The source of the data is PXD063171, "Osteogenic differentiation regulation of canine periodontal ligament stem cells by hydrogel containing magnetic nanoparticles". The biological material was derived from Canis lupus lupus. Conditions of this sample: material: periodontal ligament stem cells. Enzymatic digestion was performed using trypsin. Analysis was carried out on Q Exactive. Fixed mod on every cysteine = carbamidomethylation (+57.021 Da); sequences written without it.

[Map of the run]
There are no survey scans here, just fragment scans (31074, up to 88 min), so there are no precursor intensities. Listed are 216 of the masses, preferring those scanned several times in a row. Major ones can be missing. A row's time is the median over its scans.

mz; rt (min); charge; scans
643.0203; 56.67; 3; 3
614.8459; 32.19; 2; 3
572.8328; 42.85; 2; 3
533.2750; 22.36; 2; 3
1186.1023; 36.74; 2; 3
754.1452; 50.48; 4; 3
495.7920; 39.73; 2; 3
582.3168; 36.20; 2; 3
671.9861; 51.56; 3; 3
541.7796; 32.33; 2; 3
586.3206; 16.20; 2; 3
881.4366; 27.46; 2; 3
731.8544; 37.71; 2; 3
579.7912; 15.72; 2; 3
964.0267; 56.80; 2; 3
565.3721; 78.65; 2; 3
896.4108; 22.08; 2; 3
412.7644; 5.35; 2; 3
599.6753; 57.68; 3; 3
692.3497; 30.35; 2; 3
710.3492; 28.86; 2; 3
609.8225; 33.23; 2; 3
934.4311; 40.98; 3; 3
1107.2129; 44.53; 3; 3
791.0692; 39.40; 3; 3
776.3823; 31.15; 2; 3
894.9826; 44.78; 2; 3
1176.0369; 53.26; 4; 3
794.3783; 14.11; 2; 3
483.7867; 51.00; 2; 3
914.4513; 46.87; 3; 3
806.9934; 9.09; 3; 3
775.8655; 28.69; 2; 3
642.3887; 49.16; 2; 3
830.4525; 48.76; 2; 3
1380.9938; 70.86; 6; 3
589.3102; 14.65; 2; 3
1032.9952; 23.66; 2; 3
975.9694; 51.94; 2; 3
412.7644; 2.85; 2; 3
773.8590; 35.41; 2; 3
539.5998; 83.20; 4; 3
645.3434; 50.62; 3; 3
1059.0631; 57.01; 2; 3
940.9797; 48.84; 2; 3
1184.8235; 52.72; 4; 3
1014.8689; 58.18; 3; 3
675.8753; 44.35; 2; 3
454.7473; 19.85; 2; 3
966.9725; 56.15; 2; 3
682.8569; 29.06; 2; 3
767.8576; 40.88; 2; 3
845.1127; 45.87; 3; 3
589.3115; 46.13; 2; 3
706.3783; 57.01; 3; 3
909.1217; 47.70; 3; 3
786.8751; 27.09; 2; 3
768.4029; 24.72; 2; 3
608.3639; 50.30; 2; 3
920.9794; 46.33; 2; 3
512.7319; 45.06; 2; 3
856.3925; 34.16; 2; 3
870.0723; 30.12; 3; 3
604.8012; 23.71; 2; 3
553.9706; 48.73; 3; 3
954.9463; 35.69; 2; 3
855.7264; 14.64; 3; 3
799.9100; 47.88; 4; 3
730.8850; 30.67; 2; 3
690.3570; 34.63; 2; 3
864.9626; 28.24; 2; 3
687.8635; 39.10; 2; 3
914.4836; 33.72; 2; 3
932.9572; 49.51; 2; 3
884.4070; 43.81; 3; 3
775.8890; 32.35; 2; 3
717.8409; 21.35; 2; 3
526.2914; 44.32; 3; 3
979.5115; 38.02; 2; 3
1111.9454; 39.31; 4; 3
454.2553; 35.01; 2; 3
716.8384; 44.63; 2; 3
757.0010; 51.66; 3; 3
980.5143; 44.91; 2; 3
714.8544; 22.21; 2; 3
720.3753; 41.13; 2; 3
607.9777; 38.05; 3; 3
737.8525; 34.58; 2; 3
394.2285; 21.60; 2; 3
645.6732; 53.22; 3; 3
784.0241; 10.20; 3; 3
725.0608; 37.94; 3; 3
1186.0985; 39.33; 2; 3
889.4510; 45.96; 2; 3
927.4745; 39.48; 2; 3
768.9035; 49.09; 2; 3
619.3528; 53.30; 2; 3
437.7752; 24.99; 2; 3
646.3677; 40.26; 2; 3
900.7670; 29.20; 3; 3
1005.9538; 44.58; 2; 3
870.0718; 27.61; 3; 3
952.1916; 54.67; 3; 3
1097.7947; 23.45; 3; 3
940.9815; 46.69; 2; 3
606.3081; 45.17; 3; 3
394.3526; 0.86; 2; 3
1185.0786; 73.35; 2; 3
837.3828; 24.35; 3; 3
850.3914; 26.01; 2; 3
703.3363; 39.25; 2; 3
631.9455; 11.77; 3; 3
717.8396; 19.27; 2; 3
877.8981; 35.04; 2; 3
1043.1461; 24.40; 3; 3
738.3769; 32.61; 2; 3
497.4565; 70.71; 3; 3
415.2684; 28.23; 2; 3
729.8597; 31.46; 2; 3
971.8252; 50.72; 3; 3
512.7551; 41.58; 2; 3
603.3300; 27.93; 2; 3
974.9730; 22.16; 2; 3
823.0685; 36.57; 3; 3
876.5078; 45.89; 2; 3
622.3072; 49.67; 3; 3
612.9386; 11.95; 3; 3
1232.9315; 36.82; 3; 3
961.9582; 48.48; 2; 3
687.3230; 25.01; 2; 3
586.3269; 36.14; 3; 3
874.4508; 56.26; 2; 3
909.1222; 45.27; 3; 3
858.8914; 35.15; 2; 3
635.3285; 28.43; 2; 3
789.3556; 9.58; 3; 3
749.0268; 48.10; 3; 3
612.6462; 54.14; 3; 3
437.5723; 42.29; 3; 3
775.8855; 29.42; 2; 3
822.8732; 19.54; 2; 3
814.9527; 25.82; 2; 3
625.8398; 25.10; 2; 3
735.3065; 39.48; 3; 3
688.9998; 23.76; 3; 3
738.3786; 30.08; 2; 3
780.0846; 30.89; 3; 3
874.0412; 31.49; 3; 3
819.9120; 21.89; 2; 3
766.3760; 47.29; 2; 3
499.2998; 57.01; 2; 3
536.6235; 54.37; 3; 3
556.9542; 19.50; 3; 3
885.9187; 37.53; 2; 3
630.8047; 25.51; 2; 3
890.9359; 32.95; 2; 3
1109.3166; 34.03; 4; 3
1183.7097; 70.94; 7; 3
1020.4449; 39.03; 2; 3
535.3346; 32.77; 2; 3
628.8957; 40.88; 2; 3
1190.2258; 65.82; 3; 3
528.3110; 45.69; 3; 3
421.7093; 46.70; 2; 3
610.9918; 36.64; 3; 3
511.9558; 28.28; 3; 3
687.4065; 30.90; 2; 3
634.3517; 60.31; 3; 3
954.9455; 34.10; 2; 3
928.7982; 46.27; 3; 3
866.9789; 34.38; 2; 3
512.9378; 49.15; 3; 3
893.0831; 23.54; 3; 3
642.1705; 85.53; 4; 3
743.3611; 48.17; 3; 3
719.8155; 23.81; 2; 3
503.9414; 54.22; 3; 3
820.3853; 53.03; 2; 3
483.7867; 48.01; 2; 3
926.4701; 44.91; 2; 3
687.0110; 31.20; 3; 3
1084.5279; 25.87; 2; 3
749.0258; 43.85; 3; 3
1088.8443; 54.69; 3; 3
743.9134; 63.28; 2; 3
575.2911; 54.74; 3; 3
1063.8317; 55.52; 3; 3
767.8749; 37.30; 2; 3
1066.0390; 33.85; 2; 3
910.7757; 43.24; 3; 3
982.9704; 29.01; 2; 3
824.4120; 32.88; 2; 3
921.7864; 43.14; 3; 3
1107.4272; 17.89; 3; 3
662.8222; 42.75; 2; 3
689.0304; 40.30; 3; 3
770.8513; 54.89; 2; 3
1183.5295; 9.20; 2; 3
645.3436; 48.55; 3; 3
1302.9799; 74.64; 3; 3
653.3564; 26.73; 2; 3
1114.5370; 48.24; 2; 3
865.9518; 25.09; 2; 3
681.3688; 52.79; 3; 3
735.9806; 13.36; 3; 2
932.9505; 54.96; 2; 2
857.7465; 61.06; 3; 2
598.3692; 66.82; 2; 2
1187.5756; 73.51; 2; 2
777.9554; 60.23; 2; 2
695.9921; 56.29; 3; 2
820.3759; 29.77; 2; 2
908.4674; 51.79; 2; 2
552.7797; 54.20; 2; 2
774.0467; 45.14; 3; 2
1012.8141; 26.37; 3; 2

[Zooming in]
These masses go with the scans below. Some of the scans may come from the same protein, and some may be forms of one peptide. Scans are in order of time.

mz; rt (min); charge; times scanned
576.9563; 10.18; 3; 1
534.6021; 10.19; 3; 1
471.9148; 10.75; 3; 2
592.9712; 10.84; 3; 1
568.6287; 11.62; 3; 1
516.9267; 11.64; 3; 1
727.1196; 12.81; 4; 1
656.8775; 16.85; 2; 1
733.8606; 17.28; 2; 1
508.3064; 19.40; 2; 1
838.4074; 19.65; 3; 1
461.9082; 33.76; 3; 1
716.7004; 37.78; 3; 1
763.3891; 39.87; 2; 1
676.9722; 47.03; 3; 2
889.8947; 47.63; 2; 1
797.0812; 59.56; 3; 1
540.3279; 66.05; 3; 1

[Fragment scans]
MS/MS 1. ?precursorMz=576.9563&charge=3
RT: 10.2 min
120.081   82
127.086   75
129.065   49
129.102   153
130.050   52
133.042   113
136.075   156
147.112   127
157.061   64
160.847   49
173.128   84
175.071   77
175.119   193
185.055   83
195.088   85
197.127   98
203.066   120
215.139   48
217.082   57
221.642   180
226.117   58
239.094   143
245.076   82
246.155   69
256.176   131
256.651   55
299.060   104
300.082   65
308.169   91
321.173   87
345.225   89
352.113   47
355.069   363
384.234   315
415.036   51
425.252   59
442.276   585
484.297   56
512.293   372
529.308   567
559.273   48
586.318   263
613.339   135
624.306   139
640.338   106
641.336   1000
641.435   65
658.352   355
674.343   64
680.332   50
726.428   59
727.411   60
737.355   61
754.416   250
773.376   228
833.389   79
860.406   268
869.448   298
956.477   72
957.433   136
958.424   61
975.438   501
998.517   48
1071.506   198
Candidate: RVQQEIDSDESPVAR, 99%
From: NHS actin remodeling regulator (NHS, A0A8P0PMW4)
Peak identities: 120.081 (b2-NH3++), 175.071 (internal-DS-CO), 175.119 (y1), 185.055 (internal-DS-H2O), 197.127 (internal-PV), 203.066 (internal-DS), 217.082 (internal-ES), 221.642 (y4++), 245.076 (internal-DE), 246.155 (y2), 256.176 (b2), 256.651 (b4++), 321.173 (b5++), 345.225 (y3), 384.234 (b3), 425.252 (y4-NH3), 442.276 (y4), 484.297 (a4), 512.293 (b4), 529.308 (y5), 613.339 (a5), 624.306 (b5-NH3), 640.338 (y6-H2O), 641.336 (b5), 658.352 (y6), 726.428 (a6), 754.416 (b6), 773.376 (y7), 860.406 (y8), 869.448 (b7), 956.477 (b8), 957.433 (y9-H2O), 975.438 (y9), 1071.506 (b9)

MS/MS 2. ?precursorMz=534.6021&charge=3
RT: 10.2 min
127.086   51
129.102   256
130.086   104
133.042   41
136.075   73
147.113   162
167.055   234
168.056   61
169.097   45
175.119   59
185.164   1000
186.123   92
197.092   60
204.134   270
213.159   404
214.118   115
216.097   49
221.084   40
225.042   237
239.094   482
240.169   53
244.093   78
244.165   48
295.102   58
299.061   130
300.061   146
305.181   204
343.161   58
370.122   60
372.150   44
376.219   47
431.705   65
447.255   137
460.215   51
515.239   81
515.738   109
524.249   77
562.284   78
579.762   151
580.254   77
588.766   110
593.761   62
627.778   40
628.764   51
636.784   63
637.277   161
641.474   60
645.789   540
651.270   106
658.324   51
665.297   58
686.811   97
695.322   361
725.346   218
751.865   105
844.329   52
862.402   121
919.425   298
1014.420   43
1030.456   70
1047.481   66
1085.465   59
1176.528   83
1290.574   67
Candidate: VLVNEQGHYDAATGK, 99%
From: C1q and TNF related 5 (C1QTNF5, A0A8C0T6Q9)
Peak identities: 129.102 (y1-H2O), 130.086 (y1-NH3), 136.075 (immonium Y), 147.113 (y1), 185.164 (a2), 186.123 (y2-H2O), 204.134 (y2), 213.159 (b2), 214.118 (internal-VN), 216.097 (internal-NE-CO), 244.093 (internal-NE), 305.181 (y3), 343.161 (internal-VNE), 372.150 (internal-NEQ), 376.219 (y4), 431.705 (y8++), 447.255 (y5), 460.215 (y9++), 515.239 (y10-H2O++), 524.249 (y10++), 562.284 (y6), 579.762 (y11-H2O++), 580.254 (y11-NH3++), 588.766 (y11++), 636.784 (y12-H2O++), 637.277 (y12-NH3++), 645.789 (y12++), 686.811 (y13-NH3++), 695.322 (y13++), 725.346 (y7), 751.865 (y14++), 862.402 (y8), 919.425 (y9), 1030.456 (y10-NH3), 1047.481 (y10), 1176.528 (y11), 1290.574 (y12)

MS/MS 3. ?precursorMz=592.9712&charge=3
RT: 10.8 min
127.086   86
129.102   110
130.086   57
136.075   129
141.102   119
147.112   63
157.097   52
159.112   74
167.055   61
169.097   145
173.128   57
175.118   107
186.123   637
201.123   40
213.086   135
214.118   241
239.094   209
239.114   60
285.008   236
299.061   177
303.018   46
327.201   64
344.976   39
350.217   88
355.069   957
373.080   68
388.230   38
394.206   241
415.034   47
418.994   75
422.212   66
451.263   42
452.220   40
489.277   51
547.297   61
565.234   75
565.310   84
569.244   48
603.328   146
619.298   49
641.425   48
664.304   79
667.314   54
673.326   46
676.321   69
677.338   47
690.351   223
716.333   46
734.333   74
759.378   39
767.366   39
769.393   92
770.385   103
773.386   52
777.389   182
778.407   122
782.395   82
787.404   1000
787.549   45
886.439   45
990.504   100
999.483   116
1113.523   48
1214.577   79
Candidate: NVIVHTNPDPSNTVNR, 99%
From: NHS actin remodeling regulator (NHS, A0A8P0PMW4)
Peak identities: 173.128 (internal-TV-CO), 175.118 (y1), 186.123 (a2), 201.123 (internal-TV), 213.086 (internal-PD), 214.118 (b2), 239.114 (internal-HT), 327.201 (b3), 350.217 (internal-IVH), 388.230 (y3), 394.206 (y7++), 451.263 (internal-IVHT), 489.277 (y4), 603.328 (y5), 667.314 (y12-H2O++), 673.326 (y6-NH3), 676.321 (y12++), 690.351 (y6), 769.393 (y7-H2O), 770.385 (y7-NH3), 773.386 (y14-H2O++), 782.395 (y14++), 787.404 (y7), 990.504 (b9), 999.483 (y9), 1113.523 (y10), 1214.577 (y11)

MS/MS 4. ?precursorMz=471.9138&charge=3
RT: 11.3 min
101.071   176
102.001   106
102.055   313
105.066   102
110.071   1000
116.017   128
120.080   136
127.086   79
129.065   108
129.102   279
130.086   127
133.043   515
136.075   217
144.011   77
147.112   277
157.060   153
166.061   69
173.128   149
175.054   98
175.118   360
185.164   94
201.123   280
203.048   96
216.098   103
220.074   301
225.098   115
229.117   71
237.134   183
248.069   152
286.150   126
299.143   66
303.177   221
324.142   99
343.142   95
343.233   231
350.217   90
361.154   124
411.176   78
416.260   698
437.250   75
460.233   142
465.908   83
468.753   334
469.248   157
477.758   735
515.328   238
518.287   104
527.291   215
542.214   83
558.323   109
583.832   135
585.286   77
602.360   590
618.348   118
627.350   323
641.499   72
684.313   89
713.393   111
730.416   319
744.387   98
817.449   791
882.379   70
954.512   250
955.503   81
Candidate: CSLVHSQSVLQR, 99%
From: NHS actin remodeling regulator (NHS, A0A8P0PMW4)
Peak identities: 101.071 (immonium Q), 110.071 (immonium H), 133.043 (a1), 173.128 (internal-SL-CO), 175.118 (y1), 201.123 (internal-SL), 216.098 (internal-SQ), 220.074 (a2), 225.098 (internal-HS), 237.134 (internal-VH), 248.069 (b2), 286.150 (y2-NH3), 299.143 (b5++), 303.177 (y2), 343.142 (b3-H2O), 350.217 (internal-LVH), 361.154 (b3), 416.260 (y3), 437.250 (internal-SLVH), 465.908 (precursor-H2O+++), 468.753 (y8-H2O++), 469.248 (y8-NH3++), 477.758 (y8++), 515.328 (y4), 518.287 (y9-H2O++), 527.291 (y9++), 583.832 (y10++), 602.360 (y5), 618.348 (y11-H2O++), 627.350 (y11++), 684.313 (b6), 713.393 (y6-NH3), 730.416 (y6), 817.449 (y7), 882.379 (b8-NH3), 954.512 (y8)

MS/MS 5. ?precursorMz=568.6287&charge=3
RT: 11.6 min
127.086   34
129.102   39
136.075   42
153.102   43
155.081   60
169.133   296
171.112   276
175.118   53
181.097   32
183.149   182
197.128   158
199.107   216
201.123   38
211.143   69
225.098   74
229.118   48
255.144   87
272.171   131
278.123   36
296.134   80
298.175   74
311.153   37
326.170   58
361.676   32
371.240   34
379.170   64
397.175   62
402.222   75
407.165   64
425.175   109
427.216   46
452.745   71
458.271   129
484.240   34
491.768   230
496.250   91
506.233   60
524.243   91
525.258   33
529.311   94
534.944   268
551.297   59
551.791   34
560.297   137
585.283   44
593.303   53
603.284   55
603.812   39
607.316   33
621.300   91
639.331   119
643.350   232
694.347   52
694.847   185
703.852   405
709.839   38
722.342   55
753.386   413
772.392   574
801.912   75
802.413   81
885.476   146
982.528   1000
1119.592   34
Candidate: TPVEASHPIENASVPR, 99%
From: Golgin subfamily A member 5 (GOLGA5, A0A8C0T1M1)
Peak identities: 169.133 (internal-PV-CO), 171.112 (a2), 175.118 (y1), 181.097 (b2-H2O), 183.149 (internal-PI-CO), 197.128 (internal-PV), 199.107 (b2), 201.123 (internal-VE-CO), 211.143 (internal-PI), 225.098 (internal-SH), 229.118 (internal-VE), 255.144 (y2-NH3), 272.171 (y2), 278.123 (internal-ASH-H2O), 296.134 (internal-ASH), 298.175 (b3), 326.170 (internal-PVE), 361.676 (b7++), 371.240 (y3), 425.175 (internal-EASH), 427.216 (b4), 458.271 (y4), 484.240 (internal-PVEAS), 491.768 (y9++), 529.311 (y5), 534.944 (y15+++), 551.297 (y10-H2O++), 560.297 (y10++), 585.283 (b6), 603.812 (y11++), 621.300 (internal-PVEASH), 639.331 (y12++), 643.350 (y6), 694.347 (a7), 694.847 (y13-H2O++), 703.852 (y13++), 722.342 (b7), 753.386 (y14++), 772.392 (y7), 801.912 (y15++), 802.413 (y15++ M+1), 885.476 (y8), 982.528 (y9), 1119.592 (y10)

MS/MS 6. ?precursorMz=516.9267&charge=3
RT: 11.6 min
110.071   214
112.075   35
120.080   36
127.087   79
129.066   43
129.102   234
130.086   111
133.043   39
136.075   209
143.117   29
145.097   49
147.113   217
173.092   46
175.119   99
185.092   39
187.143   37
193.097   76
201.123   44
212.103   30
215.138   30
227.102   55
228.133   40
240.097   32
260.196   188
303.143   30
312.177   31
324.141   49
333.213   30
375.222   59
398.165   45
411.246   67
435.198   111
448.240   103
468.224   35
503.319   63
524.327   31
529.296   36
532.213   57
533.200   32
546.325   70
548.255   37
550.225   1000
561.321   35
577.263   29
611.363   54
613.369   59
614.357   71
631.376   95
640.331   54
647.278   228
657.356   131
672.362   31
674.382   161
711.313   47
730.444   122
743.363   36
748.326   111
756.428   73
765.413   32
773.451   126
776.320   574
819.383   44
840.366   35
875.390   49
Candidate: RYDDPEVQK[+43.0058]DIK, 90%
From: Stress-70 protein, mitochondrial (A0A8C0SP21)
Peak identities: 129.102 (y1-H2O), 130.086 (y1-NH3), 136.075 (immonium Y), 147.113 (y1), 227.102 (internal-PE), 228.133 (internal-VQ), 260.196 (y2), 303.143 (b2-NH3), 324.141 (b5++), 375.222 (y3), 435.198 (b3), 529.296 (y4-NH3), 532.213 (b4-H2O), 533.200 (b4-NH3), 546.325 (y4), 550.225 (b4), 647.278 (b5), 657.356 (y5-NH3), 674.382 (y5), 748.326 (a6), 756.428 (y6-NH3), 773.451 (y6), 776.320 (b6), 875.390 (b7)

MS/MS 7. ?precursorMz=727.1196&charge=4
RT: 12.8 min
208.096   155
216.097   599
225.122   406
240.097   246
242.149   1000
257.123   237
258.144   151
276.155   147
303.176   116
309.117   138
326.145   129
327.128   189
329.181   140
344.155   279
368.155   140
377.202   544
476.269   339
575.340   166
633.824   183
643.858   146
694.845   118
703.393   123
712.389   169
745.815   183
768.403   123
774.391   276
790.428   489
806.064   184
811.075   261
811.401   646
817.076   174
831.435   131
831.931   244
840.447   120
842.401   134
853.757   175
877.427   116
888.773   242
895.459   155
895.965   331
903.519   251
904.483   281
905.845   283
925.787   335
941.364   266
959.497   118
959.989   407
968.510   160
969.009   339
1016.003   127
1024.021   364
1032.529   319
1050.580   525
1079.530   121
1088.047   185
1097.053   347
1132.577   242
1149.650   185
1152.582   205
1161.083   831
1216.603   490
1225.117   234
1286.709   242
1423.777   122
Candidate: IQSQQGAEQQQQQHHVFISQVVTEK, 99%
From: Protein transport protein Sec31A (SEC31A, A0A8C0Z5D1)
Peak identities: 216.097 (internal-QS), 225.122 (b2-NH3), 242.149 (b2), 257.123 (internal-QQ), 258.144 (y2-H2O), 276.155 (y2), 326.145 (internal-QSQ-H2O), 329.181 (b3), 344.155 (internal-QSQ), 377.202 (y3), 476.269 (y4), 575.340 (y5), 643.858 (y11++), 703.393 (y6), 712.389 (y12++), 774.391 (y20+++), 790.428 (y7), 817.076 (y21+++), 831.435 (y14-H2O++), 831.931 (y14-NH3++), 840.447 (y14++), 842.401 (b8), 888.773 (y23+++), 895.459 (y15-H2O++), 895.965 (y15-NH3++), 903.519 (y8), 904.483 (y15++), 959.497 (y16-H2O++), 959.989 (y16-NH3++), 968.510 (y16++), 969.009 (y16++ M+1), 1024.021 (y17-NH3++), 1032.529 (y17++), 1050.580 (y9), 1088.047 (y18-H2O++), 1097.053 (y18++), 1132.577 (y19++), 1149.650 (y10), 1152.582 (y20-NH3++), 1161.083 (y20++), 1216.603 (y21-NH3++), 1225.117 (y21++), 1286.709 (y11), 1423.777 (y12)

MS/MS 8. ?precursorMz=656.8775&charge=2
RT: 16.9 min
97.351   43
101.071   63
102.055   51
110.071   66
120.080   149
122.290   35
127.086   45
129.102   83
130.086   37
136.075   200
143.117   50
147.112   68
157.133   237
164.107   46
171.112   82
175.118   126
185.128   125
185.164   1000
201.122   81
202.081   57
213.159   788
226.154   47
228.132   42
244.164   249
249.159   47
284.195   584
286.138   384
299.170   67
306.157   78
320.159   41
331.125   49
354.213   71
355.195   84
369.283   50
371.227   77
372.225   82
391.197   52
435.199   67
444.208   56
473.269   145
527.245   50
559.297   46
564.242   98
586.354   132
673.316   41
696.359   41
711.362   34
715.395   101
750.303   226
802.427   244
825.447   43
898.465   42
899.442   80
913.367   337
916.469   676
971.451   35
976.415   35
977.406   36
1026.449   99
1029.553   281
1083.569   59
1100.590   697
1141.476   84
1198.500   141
Candidate: VIAINSELTQPK, 99%
From: Fatty acyl-CoA reductase (A0A8C0PYE9)
Peak identities: 101.071 (immonium Q), 102.055 (immonium E), 129.102 (y1-H2O), 130.086 (y1-NH3), 147.112 (y1), 157.133 (internal-IA-CO), 185.128 (internal-IA), 185.164 (a2), 202.081 (internal-NS), 213.159 (b2), 226.154 (y2-H2O), 228.132 (internal-IN), 244.164 (y2), 284.195 (b3), 299.170 (internal-AIN), 331.125 (internal-NSE), 354.213 (y3-H2O), 355.195 (y3-NH3), 372.225 (y3), 444.208 (internal-INSE), 473.269 (y4), 586.354 (y5), 715.395 (y6), 802.427 (y7), 898.465 (y8-H2O), 899.442 (y8-NH3), 916.469 (y8), 1029.553 (y9), 1083.569 (y10-NH3), 1100.590 (y10)

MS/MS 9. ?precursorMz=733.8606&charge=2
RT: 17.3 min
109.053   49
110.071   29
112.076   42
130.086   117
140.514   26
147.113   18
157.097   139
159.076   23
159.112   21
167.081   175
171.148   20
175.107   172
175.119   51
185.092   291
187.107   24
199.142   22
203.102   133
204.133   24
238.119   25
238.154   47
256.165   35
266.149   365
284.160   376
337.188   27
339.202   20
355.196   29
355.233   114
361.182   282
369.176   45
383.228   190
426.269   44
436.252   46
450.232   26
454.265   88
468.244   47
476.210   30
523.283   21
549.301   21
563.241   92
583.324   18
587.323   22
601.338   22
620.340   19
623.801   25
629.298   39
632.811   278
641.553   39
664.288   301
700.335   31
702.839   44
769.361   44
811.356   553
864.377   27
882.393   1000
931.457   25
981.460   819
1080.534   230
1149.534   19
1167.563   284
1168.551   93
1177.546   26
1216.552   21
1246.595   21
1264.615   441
Candidate: TTPSVVAFTSDGER, 99%
From: Stress-70 protein, mitochondrial (A0A8C0SP21)
Peak identities: 159.112 (internal-SV-CO), 171.148 (internal-VV-CO), 175.107 (a2), 175.119 (y1), 185.092 (b2-H2O), 187.107 (internal-SV), 199.142 (internal-VV), 203.102 (b2), 266.149 (internal-PSV-H2O), 284.160 (internal-PSV), 361.182 (y3), 369.176 (b4-H2O), 383.228 (internal-PSVV), 454.265 (internal-PSVVA), 468.244 (b5-H2O), 476.210 (y4), 563.241 (y5), 601.338 (internal-PSVVAF), 623.801 (y12-H2O++), 632.811 (y12++), 664.288 (y6), 811.356 (y7), 864.377 (y8-H2O), 882.393 (y8), 981.460 (y9), 1080.534 (y10), 1167.563 (y11), 1246.595 (y12-H2O), 1264.615 (y12)

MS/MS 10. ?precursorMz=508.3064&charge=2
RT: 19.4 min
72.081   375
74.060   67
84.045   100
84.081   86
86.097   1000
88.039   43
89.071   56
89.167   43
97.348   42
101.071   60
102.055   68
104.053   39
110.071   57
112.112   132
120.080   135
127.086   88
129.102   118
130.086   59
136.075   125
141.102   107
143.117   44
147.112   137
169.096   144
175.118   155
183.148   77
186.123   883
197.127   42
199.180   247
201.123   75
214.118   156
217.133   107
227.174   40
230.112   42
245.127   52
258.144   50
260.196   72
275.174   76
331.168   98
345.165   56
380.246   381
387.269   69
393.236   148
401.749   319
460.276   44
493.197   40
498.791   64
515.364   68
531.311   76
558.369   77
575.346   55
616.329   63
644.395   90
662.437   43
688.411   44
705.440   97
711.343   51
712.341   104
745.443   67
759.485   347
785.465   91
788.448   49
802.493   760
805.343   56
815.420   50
Candidate: NVPFK[+43.0058]IVR, 85%
From: Stress-70 protein, mitochondrial (A0A8C0SP21)
Peak identities: 72.081 (immonium V), 86.097 (immonium L/I), 120.080 (immonium F), 175.118 (y1), 186.123 (a2), 197.127 (internal-VP), 214.118 (b2), 217.133 (internal-PF-CO), 245.127 (internal-PF), 387.269 (y3), 393.236 (y6-NH3++), 401.749 (y6++), 558.369 (y4), 688.411 (y5-NH3), 705.440 (y5), 785.465 (y6-NH3), 802.493 (y6)

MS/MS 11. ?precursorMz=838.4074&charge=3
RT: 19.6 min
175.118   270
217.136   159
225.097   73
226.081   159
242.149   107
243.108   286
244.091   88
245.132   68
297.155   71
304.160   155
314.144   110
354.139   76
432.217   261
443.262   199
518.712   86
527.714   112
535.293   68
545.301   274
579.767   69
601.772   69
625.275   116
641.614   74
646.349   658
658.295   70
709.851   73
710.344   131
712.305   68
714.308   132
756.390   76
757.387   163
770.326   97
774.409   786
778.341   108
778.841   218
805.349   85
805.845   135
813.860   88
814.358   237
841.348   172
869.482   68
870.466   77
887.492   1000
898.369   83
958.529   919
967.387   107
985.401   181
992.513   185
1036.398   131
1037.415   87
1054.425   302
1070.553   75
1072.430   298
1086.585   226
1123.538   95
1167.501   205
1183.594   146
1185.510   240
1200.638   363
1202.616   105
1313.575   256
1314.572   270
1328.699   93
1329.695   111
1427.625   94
Candidate: IMQDHSEGSSLQNQALQTLQER, 99%
From: Golgin subfamily A member 5 (GOLGA5, A0A8C0T1M1)
Peak identities: 175.118 (y1), 217.136 (a2), 225.097 (internal-HS), 242.149 (internal-LQ), 243.108 (internal-QN), 244.091 (internal-QD), 245.132 (b2), 304.160 (y2), 314.144 (internal-NQA), 354.139 (internal-HSE), 432.217 (y3), 527.714 (b10-H2O++), 545.301 (y4), 625.275 (b5), 646.349 (y5), 712.305 (b6), 714.308 (b13++), 756.390 (y6-H2O), 757.387 (y6-NH3), 774.409 (y6), 778.341 (b14++), 805.349 (b15-NH3++), 805.845 (b15-NH3++ M+1), 813.860 (b15++), 841.348 (b7), 869.482 (y7-H2O), 870.466 (y7-NH3), 887.492 (y7), 898.369 (b8), 958.529 (y8), 967.387 (b9-H2O), 985.401 (b9), 1054.425 (b10-H2O), 1072.430 (b10), 1086.585 (y9), 1167.501 (b11-H2O), 1183.594 (y10-NH3), 1185.510 (b11), 1200.638 (y10), 1313.575 (b12), 1314.572 (b12 M+1), 1328.699 (y11), 1329.695 (y11 M+1), 1427.625 (b13)

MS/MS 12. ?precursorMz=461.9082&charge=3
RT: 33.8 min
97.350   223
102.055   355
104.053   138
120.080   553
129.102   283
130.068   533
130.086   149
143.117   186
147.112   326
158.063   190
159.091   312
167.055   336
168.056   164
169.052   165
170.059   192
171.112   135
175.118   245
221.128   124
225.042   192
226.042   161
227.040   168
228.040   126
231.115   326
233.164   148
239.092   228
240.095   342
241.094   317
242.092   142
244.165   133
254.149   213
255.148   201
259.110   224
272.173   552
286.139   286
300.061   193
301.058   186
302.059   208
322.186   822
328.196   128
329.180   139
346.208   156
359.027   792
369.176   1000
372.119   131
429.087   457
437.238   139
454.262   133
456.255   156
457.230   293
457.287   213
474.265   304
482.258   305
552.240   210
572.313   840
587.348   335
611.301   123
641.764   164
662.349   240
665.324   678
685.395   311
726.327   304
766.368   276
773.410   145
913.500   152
Candidate: [+26.0157]-LNDLEDALQQAK, 90%
From: Keratin, type II cytoskeletal 1 (KRT1, P04264, Homo sapiens) (or a close relative), a common contaminant
Peak identities: 102.055 (immonium E), 129.102 (y1-H2O), 130.086 (y1-NH3), 147.112 (y1), 254.149 (b2), 328.196 (y3-H2O), 329.180 (y3-NH3), 346.208 (y3), 369.176 (b3), 454.262 (a4), 456.255 (y4-H2O), 474.265 (y4), 482.258 (b4), 587.348 (y5), 611.301 (b5), 726.327 (b6), 773.410 (y7)

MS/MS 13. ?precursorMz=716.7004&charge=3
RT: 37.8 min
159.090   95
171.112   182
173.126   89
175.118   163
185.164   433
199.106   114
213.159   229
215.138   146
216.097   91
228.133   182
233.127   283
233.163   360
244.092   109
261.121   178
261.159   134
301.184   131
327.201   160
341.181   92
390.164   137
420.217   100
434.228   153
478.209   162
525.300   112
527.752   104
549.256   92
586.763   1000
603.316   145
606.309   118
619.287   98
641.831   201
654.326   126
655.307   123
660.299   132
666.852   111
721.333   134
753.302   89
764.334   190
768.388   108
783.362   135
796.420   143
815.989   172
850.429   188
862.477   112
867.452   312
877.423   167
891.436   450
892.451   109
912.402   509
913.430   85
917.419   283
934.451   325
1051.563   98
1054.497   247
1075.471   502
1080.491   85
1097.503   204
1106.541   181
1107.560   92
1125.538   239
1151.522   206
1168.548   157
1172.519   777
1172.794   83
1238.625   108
Candidate: VINEPTAAALAYGLDK[+43.0058]SEDK, 70%; else VINEPTAAALAYGLDKSEDK[+43.0058], 15%
The fragments leave the site open.
From: Stress-70 protein, mitochondrial (A0A8C0SP21)
Peak identities (top candidate): 185.164 (a2), 213.159 (b2), 327.201 (b3), 341.181 (internal-PTAA), 478.209 (y4), 525.300 (internal-PTAAAL), 549.256 (y9++), 764.334 (y6), 796.420 (b8), 850.429 (b9-NH3), 867.452 (b9), 877.423 (y7), 917.419 (y8-NH3), 934.451 (y8), 1051.563 (b11), 1080.491 (y9-NH3), 1097.503 (y9), 1151.522 (y10-NH3), 1168.548 (y10)

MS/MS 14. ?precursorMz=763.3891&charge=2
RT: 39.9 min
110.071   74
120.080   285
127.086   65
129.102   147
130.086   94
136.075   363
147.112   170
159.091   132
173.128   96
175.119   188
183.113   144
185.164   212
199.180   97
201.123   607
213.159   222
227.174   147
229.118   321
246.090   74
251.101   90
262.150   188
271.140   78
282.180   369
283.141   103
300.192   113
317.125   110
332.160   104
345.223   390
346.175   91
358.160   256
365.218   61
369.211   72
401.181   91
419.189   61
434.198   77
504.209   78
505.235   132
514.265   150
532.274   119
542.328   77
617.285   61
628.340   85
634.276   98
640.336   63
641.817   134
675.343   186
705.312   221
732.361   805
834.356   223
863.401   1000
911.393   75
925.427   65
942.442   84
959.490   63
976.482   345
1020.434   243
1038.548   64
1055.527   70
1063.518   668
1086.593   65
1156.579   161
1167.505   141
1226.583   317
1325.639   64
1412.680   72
Candidate: ISVYSIMGGSADGLR, 99%
From: Protein transport protein Sec31A (SEC31A, A0A8C0Z5D1)
Peak identities: 136.075 (immonium Y), 173.128 (a2), 175.119 (y1), 183.113 (b2-H2O), 201.123 (b2), 246.090 (internal-MGG), 251.101 (internal-YS), 282.180 (b3-H2O), 300.192 (b3), 345.223 (y3), 514.265 (y5-NH3), 675.343 (y7), 732.361 (y8), 863.401 (y9), 976.482 (y10), 1063.518 (y11), 1226.583 (y12), 1325.639 (y13), 1412.680 (y14)

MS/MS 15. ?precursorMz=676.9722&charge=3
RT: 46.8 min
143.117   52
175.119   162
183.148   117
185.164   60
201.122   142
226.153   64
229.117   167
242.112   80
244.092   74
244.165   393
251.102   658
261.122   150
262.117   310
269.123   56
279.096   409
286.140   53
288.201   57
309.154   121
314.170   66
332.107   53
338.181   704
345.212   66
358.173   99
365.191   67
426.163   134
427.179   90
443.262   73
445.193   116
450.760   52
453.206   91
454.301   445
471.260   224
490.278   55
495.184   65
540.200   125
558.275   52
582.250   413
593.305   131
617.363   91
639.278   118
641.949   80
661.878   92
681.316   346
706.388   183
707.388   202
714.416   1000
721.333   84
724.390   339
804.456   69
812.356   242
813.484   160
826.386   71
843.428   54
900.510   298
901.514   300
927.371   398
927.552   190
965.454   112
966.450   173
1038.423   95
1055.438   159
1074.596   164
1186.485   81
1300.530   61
Candidate: not identified

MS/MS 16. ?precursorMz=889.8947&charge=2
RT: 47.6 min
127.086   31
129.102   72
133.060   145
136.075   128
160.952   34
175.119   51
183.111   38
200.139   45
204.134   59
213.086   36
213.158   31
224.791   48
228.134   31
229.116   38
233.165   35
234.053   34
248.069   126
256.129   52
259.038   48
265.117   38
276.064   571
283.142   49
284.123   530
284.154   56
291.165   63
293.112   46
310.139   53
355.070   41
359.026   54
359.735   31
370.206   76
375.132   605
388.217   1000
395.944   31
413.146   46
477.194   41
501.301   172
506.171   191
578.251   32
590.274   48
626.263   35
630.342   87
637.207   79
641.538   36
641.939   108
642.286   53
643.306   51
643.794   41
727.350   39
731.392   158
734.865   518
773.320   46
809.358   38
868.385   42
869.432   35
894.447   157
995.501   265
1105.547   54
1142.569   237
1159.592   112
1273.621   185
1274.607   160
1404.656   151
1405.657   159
Candidate: DCVMMFTYTELPSGK, 99%
From: Integrin beta (ITGB5, A0A8C0RMW5)
Peak identities: 129.102 (y1-H2O), 136.075 (immonium Y), 204.134 (y2), 248.069 (a2), 265.117 (internal-TY), 276.064 (b2), 291.165 (y3), 370.206 (y4-H2O), 375.132 (b3), 388.217 (y4), 501.301 (y5), 506.171 (b4), 630.342 (y6), 637.207 (b5), 731.392 (y7), 894.447 (y8), 995.501 (y9), 1142.569 (y10), 1404.656 (y12), 1405.657 (y12 M+1)

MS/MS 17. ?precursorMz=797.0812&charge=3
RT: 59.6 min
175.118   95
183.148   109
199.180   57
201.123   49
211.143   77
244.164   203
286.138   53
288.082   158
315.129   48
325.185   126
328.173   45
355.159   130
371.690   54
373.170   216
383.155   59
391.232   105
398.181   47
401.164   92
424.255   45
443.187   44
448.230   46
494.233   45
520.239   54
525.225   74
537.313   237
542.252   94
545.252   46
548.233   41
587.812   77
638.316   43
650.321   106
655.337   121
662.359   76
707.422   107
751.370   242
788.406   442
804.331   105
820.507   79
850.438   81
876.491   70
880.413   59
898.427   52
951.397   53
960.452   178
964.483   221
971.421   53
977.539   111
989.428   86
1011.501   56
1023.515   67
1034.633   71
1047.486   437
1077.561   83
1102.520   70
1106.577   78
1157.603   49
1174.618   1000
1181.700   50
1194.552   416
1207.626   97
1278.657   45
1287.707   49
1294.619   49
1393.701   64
Candidate: QDAQVISSCIIPINVTGVGFDR, 99%
From: NHS actin remodeling regulator (NHS, A0A8P0PMW4)
Peak identities: 175.118 (y1), 315.129 (b3), 325.185 (internal-PIN), 424.255 (internal-PINV), 443.187 (b4), 494.233 (y4), 525.225 (b5-NH3), 542.252 (b5), 587.812 (y11++), 638.316 (b6-NH3), 650.321 (y6), 655.337 (b6), 751.370 (y7), 850.438 (y8), 964.483 (y9), 971.421 (b9-H2O), 989.428 (b9), 1077.561 (y10), 1102.520 (b10), 1174.618 (y11), 1287.707 (y12)
Probably co-isolated: LLGQFTLIGIPPAPR, charge 2, m/z 796.98; its peaks: 537.313 (y5), 707.422 (y7), 1034.633 (y10), 1181.700 (y11)

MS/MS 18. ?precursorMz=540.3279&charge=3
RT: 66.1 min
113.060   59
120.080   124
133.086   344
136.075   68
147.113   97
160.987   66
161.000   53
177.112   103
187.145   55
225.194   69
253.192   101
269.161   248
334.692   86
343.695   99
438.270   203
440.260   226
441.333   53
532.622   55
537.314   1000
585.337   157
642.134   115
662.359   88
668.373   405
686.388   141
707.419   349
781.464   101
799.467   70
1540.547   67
Candidate: [+26.0157]-LLGQFTLIGIPPAPR, 90%
From: Stress-70 protein, mitochondrial (A0A8C0SP21)
Peak identities: 120.080 (immonium F), 225.194 (a2), 253.192 (b2), 269.161 (y5++), 438.270 (b4), 440.260 (y4), 537.314 (y5), 585.337 (b5), 668.373 (b6-H2O), 686.388 (b6), 707.419 (y7), 781.464 (b7-H2O), 799.467 (b7)

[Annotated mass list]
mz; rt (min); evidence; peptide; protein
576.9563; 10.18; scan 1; RVQQEIDSDESPVAR; NHS
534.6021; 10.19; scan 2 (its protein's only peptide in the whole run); VLVNEQGHYDAATGK; C1QTNF5 (rests on one peptide)
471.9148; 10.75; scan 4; CSLVHSQSVLQR; NHS
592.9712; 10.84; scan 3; NVIVHTNPDPSNTVNR; NHS
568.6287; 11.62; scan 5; TPVEASHPIENASVPR; GOLGA5
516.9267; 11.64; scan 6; RYDDPEVQK[+43.0058]DIK; Stress-70 protein, mitochondrial (A0A8C0SP21)
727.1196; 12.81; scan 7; IQSQQGAEQQQQQHHVFISQVVTEK; SEC31A
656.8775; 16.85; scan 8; VIAINSELTQPK; Fatty acyl-CoA reductase (A0A8C0PYE9)
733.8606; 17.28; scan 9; TTPSVVAFTSDGER; Stress-70 protein, mitochondrial (A0A8C0SP21)
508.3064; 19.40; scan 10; NVPFK[+43.0058]IVR; Stress-70 protein, mitochondrial (A0A8C0SP21)
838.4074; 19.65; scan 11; IMQDHSEGSSLQNQALQTLQER; GOLGA5
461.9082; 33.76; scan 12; [+26.0157]-LNDLEDALQQAK; KRT1 of Homo sapiens (or a close relative), a contaminant
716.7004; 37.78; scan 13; VINEPTAAALAYGLDK[+43.0058]SEDK (site uncertain); Stress-70 protein, mitochondrial (A0A8C0SP21)
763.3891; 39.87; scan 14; ISVYSIMGGSADGLR; SEC31A
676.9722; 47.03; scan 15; unknown; -
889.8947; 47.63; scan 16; DCVMMFTYTELPSGK; ITGB5
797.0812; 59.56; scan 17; QDAQVISSCIIPINVTGVGFDR; NHS
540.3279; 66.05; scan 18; [+26.0157]-LLGQFTLIGIPPAPR; Stress-70 protein, mitochondrial (A0A8C0SP21)

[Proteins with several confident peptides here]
- Scans 1, 3, 4 and 17: 4 peptides of NHS actin remodeling regulator (NHS, A0A8P0PMW4). These scans cover residues 350-371, 377-388, 404-418 and 421-436 of its 1649 residues.
- Scans 5 and 11: 2 peptides of Golgin subfamily A member 5 (GOLGA5, A0A8C0T1M1). These scans cover residues 90-105 and 332-353 of its 749 residues.
- Scans 6, 9, 10, 13 and 18: 5 peptides of Stress-70 protein, mitochondrial (A0A8C0SP21). These scans cover residues 66-79, 107-126, 199-218 and 479-493 of its 659 residues.
- Scans 7 and 14: 2 peptides of Protein transport protein Sec31A (SEC31A, A0A8C0Z5D1). These scans cover residues 328-342 and 412-436 of its 1265 residues.